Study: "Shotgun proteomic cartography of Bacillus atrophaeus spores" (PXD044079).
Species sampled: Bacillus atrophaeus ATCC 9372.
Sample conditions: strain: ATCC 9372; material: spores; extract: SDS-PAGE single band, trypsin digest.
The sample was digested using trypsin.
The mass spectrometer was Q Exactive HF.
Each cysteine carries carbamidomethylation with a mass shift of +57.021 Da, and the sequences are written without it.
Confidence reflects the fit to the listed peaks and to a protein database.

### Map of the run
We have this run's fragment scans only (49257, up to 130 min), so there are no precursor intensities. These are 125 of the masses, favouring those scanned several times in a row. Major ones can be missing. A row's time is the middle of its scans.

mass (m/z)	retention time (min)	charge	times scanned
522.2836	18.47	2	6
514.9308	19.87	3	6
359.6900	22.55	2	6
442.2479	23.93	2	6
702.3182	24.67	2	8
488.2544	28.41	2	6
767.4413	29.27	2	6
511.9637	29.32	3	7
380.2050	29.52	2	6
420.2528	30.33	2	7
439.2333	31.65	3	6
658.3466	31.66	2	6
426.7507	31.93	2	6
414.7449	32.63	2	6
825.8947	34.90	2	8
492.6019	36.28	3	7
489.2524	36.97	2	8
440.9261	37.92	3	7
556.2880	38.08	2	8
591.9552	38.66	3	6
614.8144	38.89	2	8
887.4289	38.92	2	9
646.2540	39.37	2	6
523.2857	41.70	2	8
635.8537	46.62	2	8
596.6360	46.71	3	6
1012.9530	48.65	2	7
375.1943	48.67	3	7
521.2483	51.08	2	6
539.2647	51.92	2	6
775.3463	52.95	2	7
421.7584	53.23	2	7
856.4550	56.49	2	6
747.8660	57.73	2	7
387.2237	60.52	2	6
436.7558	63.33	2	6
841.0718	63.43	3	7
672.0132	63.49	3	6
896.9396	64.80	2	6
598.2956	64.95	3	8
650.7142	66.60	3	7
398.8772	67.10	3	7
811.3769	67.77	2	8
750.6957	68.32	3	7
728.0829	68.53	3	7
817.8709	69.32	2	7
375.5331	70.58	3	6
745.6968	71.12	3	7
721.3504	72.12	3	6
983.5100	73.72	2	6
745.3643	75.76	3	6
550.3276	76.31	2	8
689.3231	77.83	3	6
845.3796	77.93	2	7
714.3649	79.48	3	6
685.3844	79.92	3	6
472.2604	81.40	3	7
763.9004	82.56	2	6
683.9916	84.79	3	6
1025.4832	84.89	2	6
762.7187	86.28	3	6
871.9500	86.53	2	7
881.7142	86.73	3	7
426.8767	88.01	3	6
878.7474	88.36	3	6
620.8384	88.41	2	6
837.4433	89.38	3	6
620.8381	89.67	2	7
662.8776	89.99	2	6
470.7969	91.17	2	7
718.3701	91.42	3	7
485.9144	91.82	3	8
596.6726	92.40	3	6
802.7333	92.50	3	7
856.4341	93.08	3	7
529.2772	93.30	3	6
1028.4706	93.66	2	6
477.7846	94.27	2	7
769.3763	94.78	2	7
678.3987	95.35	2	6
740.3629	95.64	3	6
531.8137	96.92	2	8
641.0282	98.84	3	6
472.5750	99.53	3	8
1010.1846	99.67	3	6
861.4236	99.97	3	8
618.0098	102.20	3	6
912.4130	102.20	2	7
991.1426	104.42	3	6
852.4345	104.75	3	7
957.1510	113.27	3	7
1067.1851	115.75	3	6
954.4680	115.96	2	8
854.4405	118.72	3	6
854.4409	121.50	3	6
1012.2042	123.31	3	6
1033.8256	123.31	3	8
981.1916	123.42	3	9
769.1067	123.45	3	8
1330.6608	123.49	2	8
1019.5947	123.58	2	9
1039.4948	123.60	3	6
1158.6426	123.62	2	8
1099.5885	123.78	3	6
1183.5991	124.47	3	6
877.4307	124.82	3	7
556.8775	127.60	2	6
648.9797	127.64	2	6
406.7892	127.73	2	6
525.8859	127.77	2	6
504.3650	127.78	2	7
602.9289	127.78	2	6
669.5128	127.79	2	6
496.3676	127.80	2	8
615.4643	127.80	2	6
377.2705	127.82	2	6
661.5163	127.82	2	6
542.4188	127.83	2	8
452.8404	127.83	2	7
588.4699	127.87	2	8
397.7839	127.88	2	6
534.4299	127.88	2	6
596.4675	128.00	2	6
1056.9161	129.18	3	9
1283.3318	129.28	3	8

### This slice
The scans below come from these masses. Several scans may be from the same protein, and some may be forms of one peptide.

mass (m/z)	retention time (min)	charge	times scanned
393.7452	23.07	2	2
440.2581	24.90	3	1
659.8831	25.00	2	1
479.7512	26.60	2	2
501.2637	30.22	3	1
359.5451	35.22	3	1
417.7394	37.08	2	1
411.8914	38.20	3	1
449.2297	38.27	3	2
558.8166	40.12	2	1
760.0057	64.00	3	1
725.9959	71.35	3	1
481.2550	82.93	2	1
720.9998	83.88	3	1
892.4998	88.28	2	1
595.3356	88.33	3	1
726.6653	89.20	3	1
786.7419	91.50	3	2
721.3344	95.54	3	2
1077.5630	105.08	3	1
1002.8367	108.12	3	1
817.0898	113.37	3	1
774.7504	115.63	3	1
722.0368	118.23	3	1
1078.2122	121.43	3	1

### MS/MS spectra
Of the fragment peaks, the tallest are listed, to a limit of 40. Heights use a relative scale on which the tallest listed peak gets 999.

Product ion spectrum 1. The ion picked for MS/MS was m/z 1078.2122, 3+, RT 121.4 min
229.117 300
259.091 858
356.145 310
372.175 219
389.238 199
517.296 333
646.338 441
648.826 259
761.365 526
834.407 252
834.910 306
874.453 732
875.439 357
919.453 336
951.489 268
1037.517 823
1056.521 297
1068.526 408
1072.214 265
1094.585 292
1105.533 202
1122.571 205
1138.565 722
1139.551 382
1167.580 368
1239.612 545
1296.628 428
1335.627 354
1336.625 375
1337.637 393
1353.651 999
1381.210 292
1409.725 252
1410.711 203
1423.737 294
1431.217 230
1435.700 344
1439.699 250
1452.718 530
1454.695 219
Candidate: EELPEEWKLDGLVELVNTTYLDEGALEK - almost certain
Ions assigned:
mz,ion
389.238,y3 +LEK
517.296,y5 +GA
646.338,y6 +E
761.365,y7 +D
874.453,y8 +L
1037.517,y9 +Y
1138.565,y10 +T
1239.612,y11 +T
1353.651,y12 +N
1452.718,y13 +V
1431.217,y25++
259.091,b2 +EE
372.175,b3 +L
1439.699,b12
834.407,b14++ +VE
1335.627,y12-H2O
1336.625,y12-NH3
1435.700,y13-NH3
229.117,LD internal
356.145,PEE internal
834.910,b14++ isotope
1337.637,y12-NH3 isotope

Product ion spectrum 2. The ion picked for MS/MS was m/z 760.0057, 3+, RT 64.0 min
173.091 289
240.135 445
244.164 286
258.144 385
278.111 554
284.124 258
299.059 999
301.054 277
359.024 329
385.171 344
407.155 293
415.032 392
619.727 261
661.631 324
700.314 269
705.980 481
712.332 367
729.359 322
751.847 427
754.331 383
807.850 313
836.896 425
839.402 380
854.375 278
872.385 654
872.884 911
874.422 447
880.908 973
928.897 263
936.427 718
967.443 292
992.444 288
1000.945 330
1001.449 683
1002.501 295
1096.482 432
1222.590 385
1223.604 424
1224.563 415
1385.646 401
Candidate: YNEKEENFGAEQMREFEK - highly likely
Ions assigned:
mz,ion
839.402,y6
967.443,y7 +Q
1096.482,y8 +E
1224.563,y10 +GA
807.850,y13++ +ENF
872.385,y14++ +E
936.427,y15++ +K
1000.945,y16++ +E
278.111,b2 +YN
407.155,b3 +E
258.144,y2-H2O
992.444,y16-NH3++
754.331,precursor-NH3+++
872.884,y14++ isotope
1001.449,y16++ isotope

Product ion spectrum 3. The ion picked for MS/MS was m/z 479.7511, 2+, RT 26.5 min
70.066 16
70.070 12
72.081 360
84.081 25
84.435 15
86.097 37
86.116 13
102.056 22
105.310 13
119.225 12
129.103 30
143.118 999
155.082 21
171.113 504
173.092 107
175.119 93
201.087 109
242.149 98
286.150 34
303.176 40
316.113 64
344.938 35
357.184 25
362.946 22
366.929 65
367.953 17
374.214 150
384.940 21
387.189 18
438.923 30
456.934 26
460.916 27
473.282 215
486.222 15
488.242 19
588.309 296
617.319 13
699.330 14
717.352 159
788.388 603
Candidate: AVAEDVAQR - almost certain
Ions assigned:
mz,ion
175.119,y1 +R
303.176,y2 +Q
374.214,y3 +A
473.282,y4 +V
588.309,y5 +D
717.352,y6 +E
788.388,y7 +A
171.113,b2 +AV
242.149,b3 +A
486.222,b5 +ED
286.150,y2-NH3
357.184,y3-NH3
143.118,a2
173.092,AE-CO internal
201.087,AE internal
316.113,AED internal
72.081,V immonium
102.056,E immonium

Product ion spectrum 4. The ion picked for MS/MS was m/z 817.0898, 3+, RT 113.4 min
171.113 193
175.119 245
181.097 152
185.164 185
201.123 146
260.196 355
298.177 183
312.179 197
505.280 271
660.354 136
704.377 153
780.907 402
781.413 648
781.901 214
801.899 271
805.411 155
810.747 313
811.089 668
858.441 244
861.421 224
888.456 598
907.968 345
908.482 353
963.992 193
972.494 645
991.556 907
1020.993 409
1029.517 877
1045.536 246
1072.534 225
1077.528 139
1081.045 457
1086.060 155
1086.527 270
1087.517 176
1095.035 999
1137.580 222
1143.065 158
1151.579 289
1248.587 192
Candidate: QRFEVIDSENLRDIVENMIK with an M+1 precursor - highly likely
Ions assigned:
mz,ion
260.196,y2 +IK
505.280,y4 +NM
780.907,y13++
660.354,b5
888.456,b7 +ID
801.899,b13++
858.441,b14++ +I
907.968,b15++ +V
972.494,b16++ +E
1029.517,b17++ +N
1095.035,b18++ +M
1151.579,b19++ +I
1086.527,b9-H2O
1020.993,b17-NH3++
1143.065,b19-NH3++
810.747,precursor-H2O+++
811.089,precursor-NH3+++
781.413,y13++ isotope

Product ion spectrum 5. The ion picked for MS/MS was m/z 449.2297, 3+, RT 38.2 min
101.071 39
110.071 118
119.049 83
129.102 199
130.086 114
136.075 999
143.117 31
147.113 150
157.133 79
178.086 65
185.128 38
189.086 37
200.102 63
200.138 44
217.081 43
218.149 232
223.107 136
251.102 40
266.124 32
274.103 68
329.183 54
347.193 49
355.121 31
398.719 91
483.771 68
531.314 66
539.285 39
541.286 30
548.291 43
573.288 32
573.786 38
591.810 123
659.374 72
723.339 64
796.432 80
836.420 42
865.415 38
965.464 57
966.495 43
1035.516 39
Candidate: YSEGLHQAIEAK - almost certain
Ions assigned:
mz,ion
147.113,y1 +K
218.149,y2 +A
347.193,y3 +E
531.314,y5 +AI
659.374,y6 +Q
796.432,y7 +H
398.719,y7++
483.771,y9++ +GL
548.291,y10++ +E
591.810,y11++ +S
251.102,b2 +YS
129.102,y1-H2O
130.086,y1-NH3
200.138,y2-H2O
329.183,y3-H2O
539.285,y10-H2O++
223.107,a2
157.133,AI-CO internal
185.128,AI internal
189.086,SE-CO internal
200.102,QA internal
217.081,SE internal
266.124,HQ internal
274.103,SEG internal
101.071,Q immonium
110.071,H immonium
136.075,Y immonium

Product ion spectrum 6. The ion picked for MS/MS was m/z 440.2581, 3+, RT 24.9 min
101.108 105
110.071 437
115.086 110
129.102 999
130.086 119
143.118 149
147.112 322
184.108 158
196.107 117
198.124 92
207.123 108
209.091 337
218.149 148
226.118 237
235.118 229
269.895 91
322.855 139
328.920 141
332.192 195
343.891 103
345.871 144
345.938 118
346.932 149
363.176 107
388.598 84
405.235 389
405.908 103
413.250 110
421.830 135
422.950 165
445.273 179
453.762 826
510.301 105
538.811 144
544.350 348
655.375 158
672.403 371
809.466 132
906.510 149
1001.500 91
Candidate: NKGIPHQVLNAK - almost certain
Ions assigned:
mz,ion
147.112,y1 +K
218.149,y2 +A
332.192,y3 +N
445.273,y4 +L
544.350,y5 +V
672.403,y6 +Q
809.466,y7 +H
405.235,y7++
906.510,y8 +P
453.762,y8++
538.811,y10++ +GI
413.250,b4
510.301,b5 +P
129.102,y1-H2O
130.086,y1-NH3
655.375,y6-NH3
226.118,b2-NH3
198.124,b4-H2O++
207.123,PH-CO internal
235.118,PH internal
363.176,PHQ internal
101.108,K immonium
110.071,H immonium

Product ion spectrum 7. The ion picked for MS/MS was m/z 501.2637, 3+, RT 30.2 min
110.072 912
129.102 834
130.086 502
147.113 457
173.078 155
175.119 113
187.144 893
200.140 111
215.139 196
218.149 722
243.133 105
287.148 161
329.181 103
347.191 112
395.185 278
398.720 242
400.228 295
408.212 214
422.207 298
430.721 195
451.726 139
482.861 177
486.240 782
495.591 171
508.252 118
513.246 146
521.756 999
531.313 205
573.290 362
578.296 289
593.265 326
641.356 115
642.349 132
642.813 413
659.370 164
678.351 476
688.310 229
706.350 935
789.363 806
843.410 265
Against scan 5, this peptide measures about 156.10 Da heavier. Shared peaks include that scan's y1, y2, y3, y5, y6 and y7++.
Candidate: RYSEGLHQAIEAK - almost certain
Ions assigned:
mz,ion
147.113,y1 +K
218.149,y2 +A
347.191,y3 +E
531.313,y5 +AI
659.370,y6 +Q
398.720,y7++ +H
593.265,b5
706.350,b6 +L
843.410,b7 +H
422.207,b7++
486.240,b8++ +Q
521.756,b9++ +A
578.296,b10++ +I
642.813,b11++ +E
129.102,y1-H2O
130.086,y1-NH3
200.140,y2-H2O
329.181,y3-H2O
641.356,y6-H2O
642.349,y6-NH3
513.246,b9-NH3++
678.351,a6
495.591,precursor-NH3+++
215.139,IE-CO internal
243.133,IE internal
110.072,H immonium

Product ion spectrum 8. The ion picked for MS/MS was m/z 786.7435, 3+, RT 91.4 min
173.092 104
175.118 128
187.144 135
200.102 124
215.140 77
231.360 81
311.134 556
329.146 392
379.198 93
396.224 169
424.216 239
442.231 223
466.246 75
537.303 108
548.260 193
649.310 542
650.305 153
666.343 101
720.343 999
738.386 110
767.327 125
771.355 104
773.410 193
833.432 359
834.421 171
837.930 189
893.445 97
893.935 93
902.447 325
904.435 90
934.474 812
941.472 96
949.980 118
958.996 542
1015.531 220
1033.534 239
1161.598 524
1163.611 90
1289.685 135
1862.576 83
Candidate: EAQIIEEAGQKGAVTIATNMAGR - almost certain
Ions assigned:
mz,ion
175.118,y1 +R
548.260,y5
649.310,y6 +T
720.343,y7 +A
833.432,y8 +I
934.474,y9 +T
1033.534,y10 +V
1161.598,y12 +GA
1289.685,y13 +K
773.410,y16++ +AGQ
837.930,y17++ +E
902.447,y18++ +E
958.996,y19++ +I
1015.531,y20++ +I
329.146,b3 +EAQ
442.231,b4 +I
941.472,b9
893.445,y18-H2O++
893.935,y18-NH3++
949.980,y19-H2O++
311.134,b3-H2O
424.216,b4-H2O
537.303,b5-H2O
666.343,b6-H2O
173.092,a2
187.144,TI-CO internal
200.102,AQ internal
215.140,TI internal

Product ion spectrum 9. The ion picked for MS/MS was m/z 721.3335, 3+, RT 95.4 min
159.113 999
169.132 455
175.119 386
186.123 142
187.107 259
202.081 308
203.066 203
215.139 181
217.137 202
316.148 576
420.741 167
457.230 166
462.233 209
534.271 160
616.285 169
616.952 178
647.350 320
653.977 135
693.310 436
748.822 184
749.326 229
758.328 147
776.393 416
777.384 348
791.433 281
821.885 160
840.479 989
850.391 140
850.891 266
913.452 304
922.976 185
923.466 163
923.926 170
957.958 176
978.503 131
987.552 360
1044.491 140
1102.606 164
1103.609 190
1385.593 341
Candidate: SDIFGKEPDEMHELIMDR - almost certain
Ions assigned:
mz,ion
175.119,y1 +R
534.271,y4 +IMD
647.350,y5 +L
776.393,y6 +E
913.452,y7 +H
457.230,y7++
1044.491,y8 +M
1385.593,y11 +PDE
693.310,y11++
821.885,y13++ +KE
850.391,y14++ +G
923.926,y15++ +F
616.285,y15+++
653.977,y16+++ +I
203.066,b2 +SD
316.148,b3 +I
777.384,b7
758.328,b13++
748.822,y12-H2O++
749.326,b13-H2O++
186.123,GK internal
462.233,FGKE internal
850.891,y14++ isotope

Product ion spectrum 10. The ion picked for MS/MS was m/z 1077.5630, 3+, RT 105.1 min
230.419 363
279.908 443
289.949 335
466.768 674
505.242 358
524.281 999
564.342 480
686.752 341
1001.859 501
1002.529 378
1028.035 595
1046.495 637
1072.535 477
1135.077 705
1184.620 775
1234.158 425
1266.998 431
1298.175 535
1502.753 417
Candidate: NIYNMQVVTIPTNQPVVR[+0.9840]DDRPDLIYR - less likely / NIYNMQVVTIPTN[+0.9840]QPVVRDDRPDLIYR - less likely / NIYNMQVVTIPTNQ[+0.9840]PVVRDDRPDLIYR - less likely
Positional isomers that this scan does not fully resolve.
Ions assigned (best match):
mz,ion
564.342,y4
466.768,y7++ +RPD
524.281,y8++ +D
1028.035,y17++
1135.077,y19++ +TI
1184.620,y20++ +V
1234.158,y21++ +V
1298.175,y22++ +Q
505.242,b4
1046.495,b9-NH3

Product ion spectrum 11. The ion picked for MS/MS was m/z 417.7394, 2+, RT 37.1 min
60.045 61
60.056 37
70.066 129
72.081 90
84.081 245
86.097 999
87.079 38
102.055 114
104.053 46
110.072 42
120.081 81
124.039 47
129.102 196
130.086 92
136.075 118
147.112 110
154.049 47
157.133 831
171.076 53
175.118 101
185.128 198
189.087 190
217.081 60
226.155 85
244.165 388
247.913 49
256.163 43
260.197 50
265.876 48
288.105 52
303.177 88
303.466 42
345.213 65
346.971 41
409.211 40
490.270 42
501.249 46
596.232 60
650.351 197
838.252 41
Candidate: AIAAYTPK - almost certain
Ions assigned:
mz,ion
147.112,y1 +K
244.165,y2 +P
345.213,y3 +T
650.351,y6 +AAY
185.128,b2 +AI
256.163,b3 +A
490.270,b5 +AY
129.102,y1-H2O
130.086,y1-NH3
226.155,y2-H2O
157.133,a2
70.066,P immonium
84.081,K-NH3 immonium
86.097,L/I immonium
136.075,Y immonium

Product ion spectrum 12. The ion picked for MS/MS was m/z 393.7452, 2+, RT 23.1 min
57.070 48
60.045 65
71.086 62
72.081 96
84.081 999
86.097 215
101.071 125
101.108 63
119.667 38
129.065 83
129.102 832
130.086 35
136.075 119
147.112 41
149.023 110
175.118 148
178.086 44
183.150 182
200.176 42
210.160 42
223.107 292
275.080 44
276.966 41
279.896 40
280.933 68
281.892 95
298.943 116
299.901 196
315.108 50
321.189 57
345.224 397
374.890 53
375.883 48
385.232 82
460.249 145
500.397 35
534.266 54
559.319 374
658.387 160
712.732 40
Candidate: KVVDIGR - almost certain
Ions assigned:
mz,ion
175.118,y1 +R
345.224,y3 +IG
460.249,y4 +D
559.319,y5 +V
658.387,y6 +V
210.160,b2-H2O
101.108,a1
200.176,a2
385.232,precursor-NH3++
72.081,V immonium
84.081,K-NH3 immonium
86.097,L/I immonium

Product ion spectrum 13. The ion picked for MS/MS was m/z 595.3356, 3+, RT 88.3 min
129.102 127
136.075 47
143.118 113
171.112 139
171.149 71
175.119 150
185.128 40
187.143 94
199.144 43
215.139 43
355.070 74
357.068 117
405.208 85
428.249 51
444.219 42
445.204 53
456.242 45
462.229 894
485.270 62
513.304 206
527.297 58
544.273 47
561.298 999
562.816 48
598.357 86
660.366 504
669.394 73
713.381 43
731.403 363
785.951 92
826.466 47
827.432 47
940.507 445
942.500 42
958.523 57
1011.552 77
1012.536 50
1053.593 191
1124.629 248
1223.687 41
Candidate: LGEGVKELGGLAVVGTER - almost certain
Ions assigned:
mz,ion
175.119,y1 +R
405.208,y3 +TE
462.229,y4 +G
561.298,y5 +V
660.366,y6 +V
731.403,y7 +A
958.523,y10 +GGL
171.112,b2 +LG
456.242,b5 +EGV
713.381,b7 +KE
826.466,b8 +L
940.507,b10 +GG
1053.593,b11 +L
527.297,b11++
1124.629,b12 +A
562.816,b12++
1223.687,b13 +V
444.219,y4-H2O
445.204,y4-NH3
544.273,y5-NH3
143.118,a2
428.249,a5
171.149,VV-CO internal
185.128,LA internal
199.144,VV internal

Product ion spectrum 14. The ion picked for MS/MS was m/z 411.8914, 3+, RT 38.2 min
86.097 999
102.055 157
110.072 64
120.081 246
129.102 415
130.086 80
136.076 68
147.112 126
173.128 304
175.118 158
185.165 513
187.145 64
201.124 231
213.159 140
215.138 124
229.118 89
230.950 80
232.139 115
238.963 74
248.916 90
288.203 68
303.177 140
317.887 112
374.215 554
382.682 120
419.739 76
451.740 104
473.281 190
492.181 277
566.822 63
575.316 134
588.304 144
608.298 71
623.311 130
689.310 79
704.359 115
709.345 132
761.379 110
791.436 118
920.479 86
Relative to scan 3, the neutral mass is about 275.16 Da heavier. The peaks in common include scan 3's y1, y2, y3, y4 and y5. Shifted by that mass: scan 3's b5 to 761.379 (b7 here).
Candidate: FKAVAEDVAQR - almost certain
Ions assigned:
mz,ion
175.118,y1 +R
303.177,y2 +Q
374.215,y3 +A
473.281,y4 +V
588.304,y5 +D
761.379,b7
102.055,E immonium
120.081,F immonium

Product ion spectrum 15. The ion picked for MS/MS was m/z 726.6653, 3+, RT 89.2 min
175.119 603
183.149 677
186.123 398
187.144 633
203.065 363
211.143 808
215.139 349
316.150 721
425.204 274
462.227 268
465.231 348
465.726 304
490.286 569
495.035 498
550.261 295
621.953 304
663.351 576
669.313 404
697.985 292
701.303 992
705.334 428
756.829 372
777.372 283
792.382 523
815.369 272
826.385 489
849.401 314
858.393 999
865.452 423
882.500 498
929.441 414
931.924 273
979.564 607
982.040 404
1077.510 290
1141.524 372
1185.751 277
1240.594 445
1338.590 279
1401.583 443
Against scan 9, the neutral mass is about 16.00 Da heavier. The peaks in common include scan 9's b2, b3, b7 and y1. Moved by the same mass, divided by the ion's charge: scan 9's y4 to 550.261, y5 to 663.351, y6 to 792.382, y7 to 929.441, y7++ to 465.231.
Candidate: SDIFGKEPDEMHELIM[+15.9949]DR - almost certain
Ions assigned:
mz,ion
175.119,y1 +R
550.261,y4 +IM[+15.9949]D
663.351,y5 +L
792.382,y6 +E
929.441,y7 +H
465.231,y7++
701.303,y11++
858.393,y14++ +GKE
931.924,y15++ +F
203.065,b2 +SD
316.150,b3 +I
777.372,b7
865.452,y7-CH4SO
669.313,y11-CH4SO++
756.829,y12-H2O++
826.385,y14-CH4SO++
849.401,y14-H2O++
705.334,precursor-CH4SO+++

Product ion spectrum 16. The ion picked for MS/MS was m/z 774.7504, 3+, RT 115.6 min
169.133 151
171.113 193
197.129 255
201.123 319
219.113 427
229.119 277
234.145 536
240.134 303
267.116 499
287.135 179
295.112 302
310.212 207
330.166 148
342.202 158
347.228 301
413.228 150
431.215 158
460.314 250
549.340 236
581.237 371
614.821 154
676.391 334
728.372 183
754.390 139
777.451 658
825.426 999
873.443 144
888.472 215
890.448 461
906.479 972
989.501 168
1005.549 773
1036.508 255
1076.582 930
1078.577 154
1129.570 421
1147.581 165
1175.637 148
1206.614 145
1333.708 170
Candidate: YMTGQPVLVGTVAVETSELISK - almost certain
Ions assigned:
mz,ion
234.145,y2 +SK
347.228,y3 +I
460.314,y4 +L
676.391,y6 +SE
906.479,y8 +ET
1005.549,y9 +V
1076.582,y10 +A
1175.637,y11 +V
1333.708,y13 +GT
295.112,b2 +YM
581.237,b5 +TGQ
890.448,b8 +PVL
989.501,b9 +V
1147.581,b11 +GT
888.472,y8-H2O
1129.570,b11-H2O
267.116,a2
169.133,PV-CO internal
171.113,VA internal
197.129,PV internal
201.123,TV internal
229.119,VE internal
287.135,TGQ internal
310.212,PVL internal
330.166,VET internal
431.215,TSEL internal

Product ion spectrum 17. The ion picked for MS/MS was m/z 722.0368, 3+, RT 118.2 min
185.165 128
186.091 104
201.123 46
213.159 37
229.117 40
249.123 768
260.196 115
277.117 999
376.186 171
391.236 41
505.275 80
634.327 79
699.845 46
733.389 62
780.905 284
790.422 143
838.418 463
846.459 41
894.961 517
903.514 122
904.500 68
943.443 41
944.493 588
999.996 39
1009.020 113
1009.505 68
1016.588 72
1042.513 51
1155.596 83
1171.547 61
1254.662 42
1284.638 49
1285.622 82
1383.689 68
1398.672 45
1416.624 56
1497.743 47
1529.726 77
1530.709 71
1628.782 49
Candidate: FEVIDSENLRDIVENMIK - almost certain
Ions assigned:
mz,ion
260.196,y2 +IK
391.236,y3 +M
505.275,y4 +N
634.327,y5 +E
733.389,y6 +V
780.905,y13++
838.418,y14++ +D
894.961,y15++ +I
944.493,y16++ +V
1009.020,y17++ +E
277.117,b2 +FE
376.186,b3 +V
1009.505,b17++
249.123,a2
185.165,VI-CO internal
201.123,EV-CO internal
213.159,VI internal
229.117,EV internal

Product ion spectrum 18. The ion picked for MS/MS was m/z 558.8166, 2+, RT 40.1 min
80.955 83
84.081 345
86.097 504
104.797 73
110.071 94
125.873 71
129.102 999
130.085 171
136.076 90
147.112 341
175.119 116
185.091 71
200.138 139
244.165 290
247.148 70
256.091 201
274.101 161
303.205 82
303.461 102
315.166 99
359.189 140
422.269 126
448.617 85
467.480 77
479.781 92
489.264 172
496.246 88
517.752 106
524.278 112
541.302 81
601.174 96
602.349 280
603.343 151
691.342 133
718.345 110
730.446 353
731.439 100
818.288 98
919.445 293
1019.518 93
Candidate: GTDIKLGEGVK - almost certain
Ions assigned:
mz,ion
147.112,y1 +K
303.205,y3 +GV
489.264,y5 +GE
602.349,y6 +L
730.446,y7 +K
422.269,y8++ +I
479.781,y9++ +D
274.101,b3 +GTD
129.102,y1-H2O
130.085,y1-NH3
256.091,b3-H2O
84.081,K-NH3 immonium
86.097,L/I immonium

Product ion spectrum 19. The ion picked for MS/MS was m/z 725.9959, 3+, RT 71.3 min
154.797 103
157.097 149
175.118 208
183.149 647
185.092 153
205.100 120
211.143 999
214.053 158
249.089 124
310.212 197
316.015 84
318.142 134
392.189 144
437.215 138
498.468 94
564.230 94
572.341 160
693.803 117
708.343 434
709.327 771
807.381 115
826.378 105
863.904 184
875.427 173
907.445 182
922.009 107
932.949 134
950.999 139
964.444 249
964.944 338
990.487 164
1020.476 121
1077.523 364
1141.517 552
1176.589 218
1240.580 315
Candidate: TM[+15.9949]AM[+15.9949]LDRFGMDDSTPIQSK - less likely / TM[+15.9949]AMLDRFGM[+15.9949]DDSTPIQSK - less likely
Positional isomers that this scan does not fully resolve.
Ions assigned (best match):
mz,ion
572.341,y5
990.487,y9
964.444,y17++
249.089,b2 +TM[+15.9949]
185.092,b2-CH4SO
964.944,y17++ isotope

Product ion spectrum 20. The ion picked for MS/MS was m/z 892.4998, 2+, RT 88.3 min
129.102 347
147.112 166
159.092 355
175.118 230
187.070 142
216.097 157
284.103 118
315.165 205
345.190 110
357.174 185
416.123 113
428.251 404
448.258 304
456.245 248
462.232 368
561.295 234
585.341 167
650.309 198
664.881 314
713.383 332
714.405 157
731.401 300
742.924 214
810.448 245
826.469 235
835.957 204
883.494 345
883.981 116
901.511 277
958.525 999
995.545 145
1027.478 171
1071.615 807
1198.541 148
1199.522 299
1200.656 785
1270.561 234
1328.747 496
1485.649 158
Same neutral mass as scan 13, at another charge and at about the same time. Shared peaks include that scan's b5, b7, b8, y1, y4, y5, y7 and y10.
Candidate: LGEGVKELGGLAVVGTER - almost certain
Ions assigned:
mz,ion
175.118,y1 +R
462.232,y4 +GTE
561.295,y5 +V
731.401,y7 +AV
901.511,y9 +GL
958.525,y10 +G
1071.615,y11 +L
1200.656,y12 +E
1328.747,y13 +K
664.881,y13++
714.405,y14++ +V
742.924,y15++ +G
835.957,y17++ +GE
357.174,b4
456.245,b5 +V
713.383,b7 +KE
826.469,b8 +L
883.494,b9 +G
428.251,a5
883.981,precursor-NH3++
187.070,GE internal

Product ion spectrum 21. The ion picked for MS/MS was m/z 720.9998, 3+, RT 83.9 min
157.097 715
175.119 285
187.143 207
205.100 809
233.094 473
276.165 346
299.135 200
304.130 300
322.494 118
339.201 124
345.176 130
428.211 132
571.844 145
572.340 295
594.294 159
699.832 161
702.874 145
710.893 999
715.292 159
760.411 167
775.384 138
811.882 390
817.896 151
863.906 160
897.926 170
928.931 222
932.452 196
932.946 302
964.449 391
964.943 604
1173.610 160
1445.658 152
Candidate: TMAMLDRFGM[+15.9949]DDSTPIQSK with an M+1 precursor - about even / TMAM[+15.9949]LDRFGMDDSTPIQSK with an M+1 precursor - less likely
Positional isomers that this scan does not fully resolve.
Ions assigned (best match):
mz,ion
572.340,y5
760.411,y7 +ST
928.931,y16++
964.449,y17++ +A
233.094,b2 +TM
304.130,b3 +A
345.176,y3-NH3
932.452,y17-CH4SO++
205.100,a2
339.201,PIQ internal
932.946,y17-CH4SO++ isotope
964.943,y17++ isotope

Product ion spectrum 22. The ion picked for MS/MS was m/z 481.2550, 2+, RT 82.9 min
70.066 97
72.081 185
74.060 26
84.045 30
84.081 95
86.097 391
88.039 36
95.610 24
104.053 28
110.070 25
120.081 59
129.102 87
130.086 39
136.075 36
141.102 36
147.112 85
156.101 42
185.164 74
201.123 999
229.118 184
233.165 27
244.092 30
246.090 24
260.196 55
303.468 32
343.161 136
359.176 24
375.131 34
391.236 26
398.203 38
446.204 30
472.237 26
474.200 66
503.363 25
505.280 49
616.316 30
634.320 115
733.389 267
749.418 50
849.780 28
Compared with scan 17, the neutral mass is about 1202.59 Da lighter. The peaks in common include that scan's y2, y3, y4, y5 and y6.
Candidate: DIVENMIK - almost certain
Ions assigned:
mz,ion
147.112,y1 +K
260.196,y2 +I
391.236,y3 +M
505.280,y4 +N
634.320,y5 +E
733.389,y6 +V
229.118,b2 +DI
129.102,y1-H2O
130.086,y1-NH3
616.316,y5-H2O
88.039,a1
201.123,a2
244.092,EN internal
246.090,NM internal
343.161,VEN internal
359.176,NMI internal
375.131,ENM internal
474.200,VENM internal
72.081,V immonium
84.045,E-H2O immonium
84.081,K-NH3 immonium
86.097,L/I immonium
104.053,M immonium

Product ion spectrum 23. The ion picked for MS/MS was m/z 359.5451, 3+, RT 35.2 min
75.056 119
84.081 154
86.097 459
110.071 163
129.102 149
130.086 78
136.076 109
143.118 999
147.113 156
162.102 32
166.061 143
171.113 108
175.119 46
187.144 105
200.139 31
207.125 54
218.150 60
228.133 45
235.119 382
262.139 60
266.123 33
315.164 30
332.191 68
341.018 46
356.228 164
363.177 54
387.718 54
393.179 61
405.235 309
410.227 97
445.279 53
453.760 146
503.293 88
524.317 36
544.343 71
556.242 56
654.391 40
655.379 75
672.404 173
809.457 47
Against scan 6, this peptide measures about 242.14 Da lighter. Recurring here: scan 6's y2, y3, y4, y5, y6, y7, y7++ and y8++. Moved by the same mass: scan 6's b4 to 171.113 (b2 here).
Candidate: GIPHQVLNAK - almost certain
Ions assigned:
mz,ion
147.113,y1 +K
218.150,y2 +A
332.191,y3 +N
445.279,y4 +L
544.343,y5 +V
672.404,y6 +Q
809.457,y7 +H
405.235,y7++
453.760,y8++ +P
171.113,b2 +GI
129.102,y1-H2O
130.086,y1-NH3
200.139,y2-H2O
315.164,y3-NH3
655.379,y6-NH3
143.118,a2
207.125,PH-CO internal
228.133,QV internal
235.119,PH internal
266.123,HQ internal
363.177,PHQ internal
84.081,K-NH3 immonium
86.097,L/I immonium
110.071,H immonium
Likely interfering peptide: KGIGPAYMDK/3 at m/z 360.52, with y2 262.139, b4 356.228, y3 393.179, b6 524.317, y4 556.242

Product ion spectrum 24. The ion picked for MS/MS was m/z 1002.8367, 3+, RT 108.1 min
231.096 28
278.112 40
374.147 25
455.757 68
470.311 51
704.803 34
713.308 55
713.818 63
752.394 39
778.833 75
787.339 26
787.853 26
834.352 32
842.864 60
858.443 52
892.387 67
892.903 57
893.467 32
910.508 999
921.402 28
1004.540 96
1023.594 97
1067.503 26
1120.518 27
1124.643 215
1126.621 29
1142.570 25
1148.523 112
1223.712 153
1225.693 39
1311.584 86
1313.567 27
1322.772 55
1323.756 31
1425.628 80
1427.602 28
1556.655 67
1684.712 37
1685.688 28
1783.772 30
Candidate: TEEEEFRNIYNMQVVTIPTNQPVVR - almost certain
Ions assigned:
mz,ion
470.311,y4
910.508,y8
455.757,y8++
1023.594,y9 +I
1124.643,y10 +T
1223.712,y11 +V
1322.772,y12 +V
231.096,b2 +TE
921.402,b7
1148.523,b9 +NI
1311.584,b10 +Y
1425.628,b11 +N
713.308,b11++
1556.655,b12 +M
778.833,b12++
1684.712,b13 +Q
842.864,b13++
1783.772,b14 +V
892.387,b14++
893.467,y8-NH3
704.803,b11-NH3++
834.352,b13-NH3++
1120.518,a9
278.112,YN internal
374.147,NMQ internal

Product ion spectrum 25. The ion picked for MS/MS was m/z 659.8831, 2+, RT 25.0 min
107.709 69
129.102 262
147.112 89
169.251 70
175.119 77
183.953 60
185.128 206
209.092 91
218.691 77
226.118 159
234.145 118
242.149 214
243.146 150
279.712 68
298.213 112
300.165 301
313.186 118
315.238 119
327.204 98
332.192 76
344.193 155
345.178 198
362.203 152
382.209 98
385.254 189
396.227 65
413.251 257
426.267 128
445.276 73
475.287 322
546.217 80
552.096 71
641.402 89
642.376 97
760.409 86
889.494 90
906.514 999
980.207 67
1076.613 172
Same neutral mass as scan 6, in a different charge state and at about the same time. The peaks in common include that scan's b4, y1, y3, y4 and y8.
Candidate: NKGIPHQVLNAK - almost certain
Ions assigned:
mz,ion
147.112,y1 +K
332.192,y3 +NA
445.276,y4 +L
906.514,y8
1076.613,y10 +GI
243.146,b2 +NK
300.165,b3 +G
413.251,b4 +I
129.102,y1-H2O
889.494,y8-NH3
226.118,b2-NH3
396.227,b4-NH3
385.254,a4
327.204,VLN internal

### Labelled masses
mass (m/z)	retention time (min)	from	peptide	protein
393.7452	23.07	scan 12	KVVDIGR	secA
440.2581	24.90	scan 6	NKGIPHQVLNAK	secA
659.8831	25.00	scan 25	NKGIPHQVLNAK	secA
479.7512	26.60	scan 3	AVAEDVAQR	secA
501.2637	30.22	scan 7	RYSEGLHQAIEAK	secA
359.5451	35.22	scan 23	GIPHQVLNAK	secA
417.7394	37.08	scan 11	AIAAYTPK	secA
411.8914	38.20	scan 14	FKAVAEDVAQR	secA
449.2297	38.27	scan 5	YSEGLHQAIEAK	secA
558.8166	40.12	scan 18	GTDIKLGEGVK	secA
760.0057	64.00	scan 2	YNEKEENFGAEQMREFEK	secA
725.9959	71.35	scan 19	TM[+15.9949]AM[+15.9949]LDRFGMDDSTPIQSK (only a guess)	secA, if the peptide is right
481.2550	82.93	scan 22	DIVENMIK	secA
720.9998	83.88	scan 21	TMAMLDRFGM[+15.9949]DDSTPIQSK with an M+1 precursor (only a guess)	secA, if the peptide is right
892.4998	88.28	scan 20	LGEGVKELGGLAVVGTER	secA
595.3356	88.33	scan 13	LGEGVKELGGLAVVGTER	secA
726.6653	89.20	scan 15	SDIFGKEPDEMHELIM[+15.9949]DR	secA
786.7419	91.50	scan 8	EAQIIEEAGQKGAVTIATNMAGR	secA
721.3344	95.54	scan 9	SDIFGKEPDEMHELIMDR	secA
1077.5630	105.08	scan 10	NIYNMQVVTIPTNQPVVR[+0.9840]DDRPDLIYR (only a guess)	secA, if the peptide is right
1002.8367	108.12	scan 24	TEEEEFRNIYNMQVVTIPTNQPVVR	secA
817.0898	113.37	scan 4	QRFEVIDSENLRDIVENMIK with an M+1 precursor	secA
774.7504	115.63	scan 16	YMTGQPVLVGTVAVETSELISK	secA
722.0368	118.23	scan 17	FEVIDSENLRDIVENMIK	secA
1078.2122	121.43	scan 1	EELPEEWKLDGLVELVNTTYLDEGALEK	secA

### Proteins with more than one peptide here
- Scans 1, 2, 3, 4, 5, 6, 7, 8, 9, 11, 12, 13, 14, 15, 16, 17, 18, 20, 22, 23, 24 and 25: 19 peptides of Protein translocase subunit SecA (secA, A0ABM5M1H7). These scans cover residues 328-340, 376-400, 415-447, 451-462, 467-512, 613-632, 638-691, 696-713 and 815-821 of its 841 residues. Scans 10, 19 and 21 may belong here too.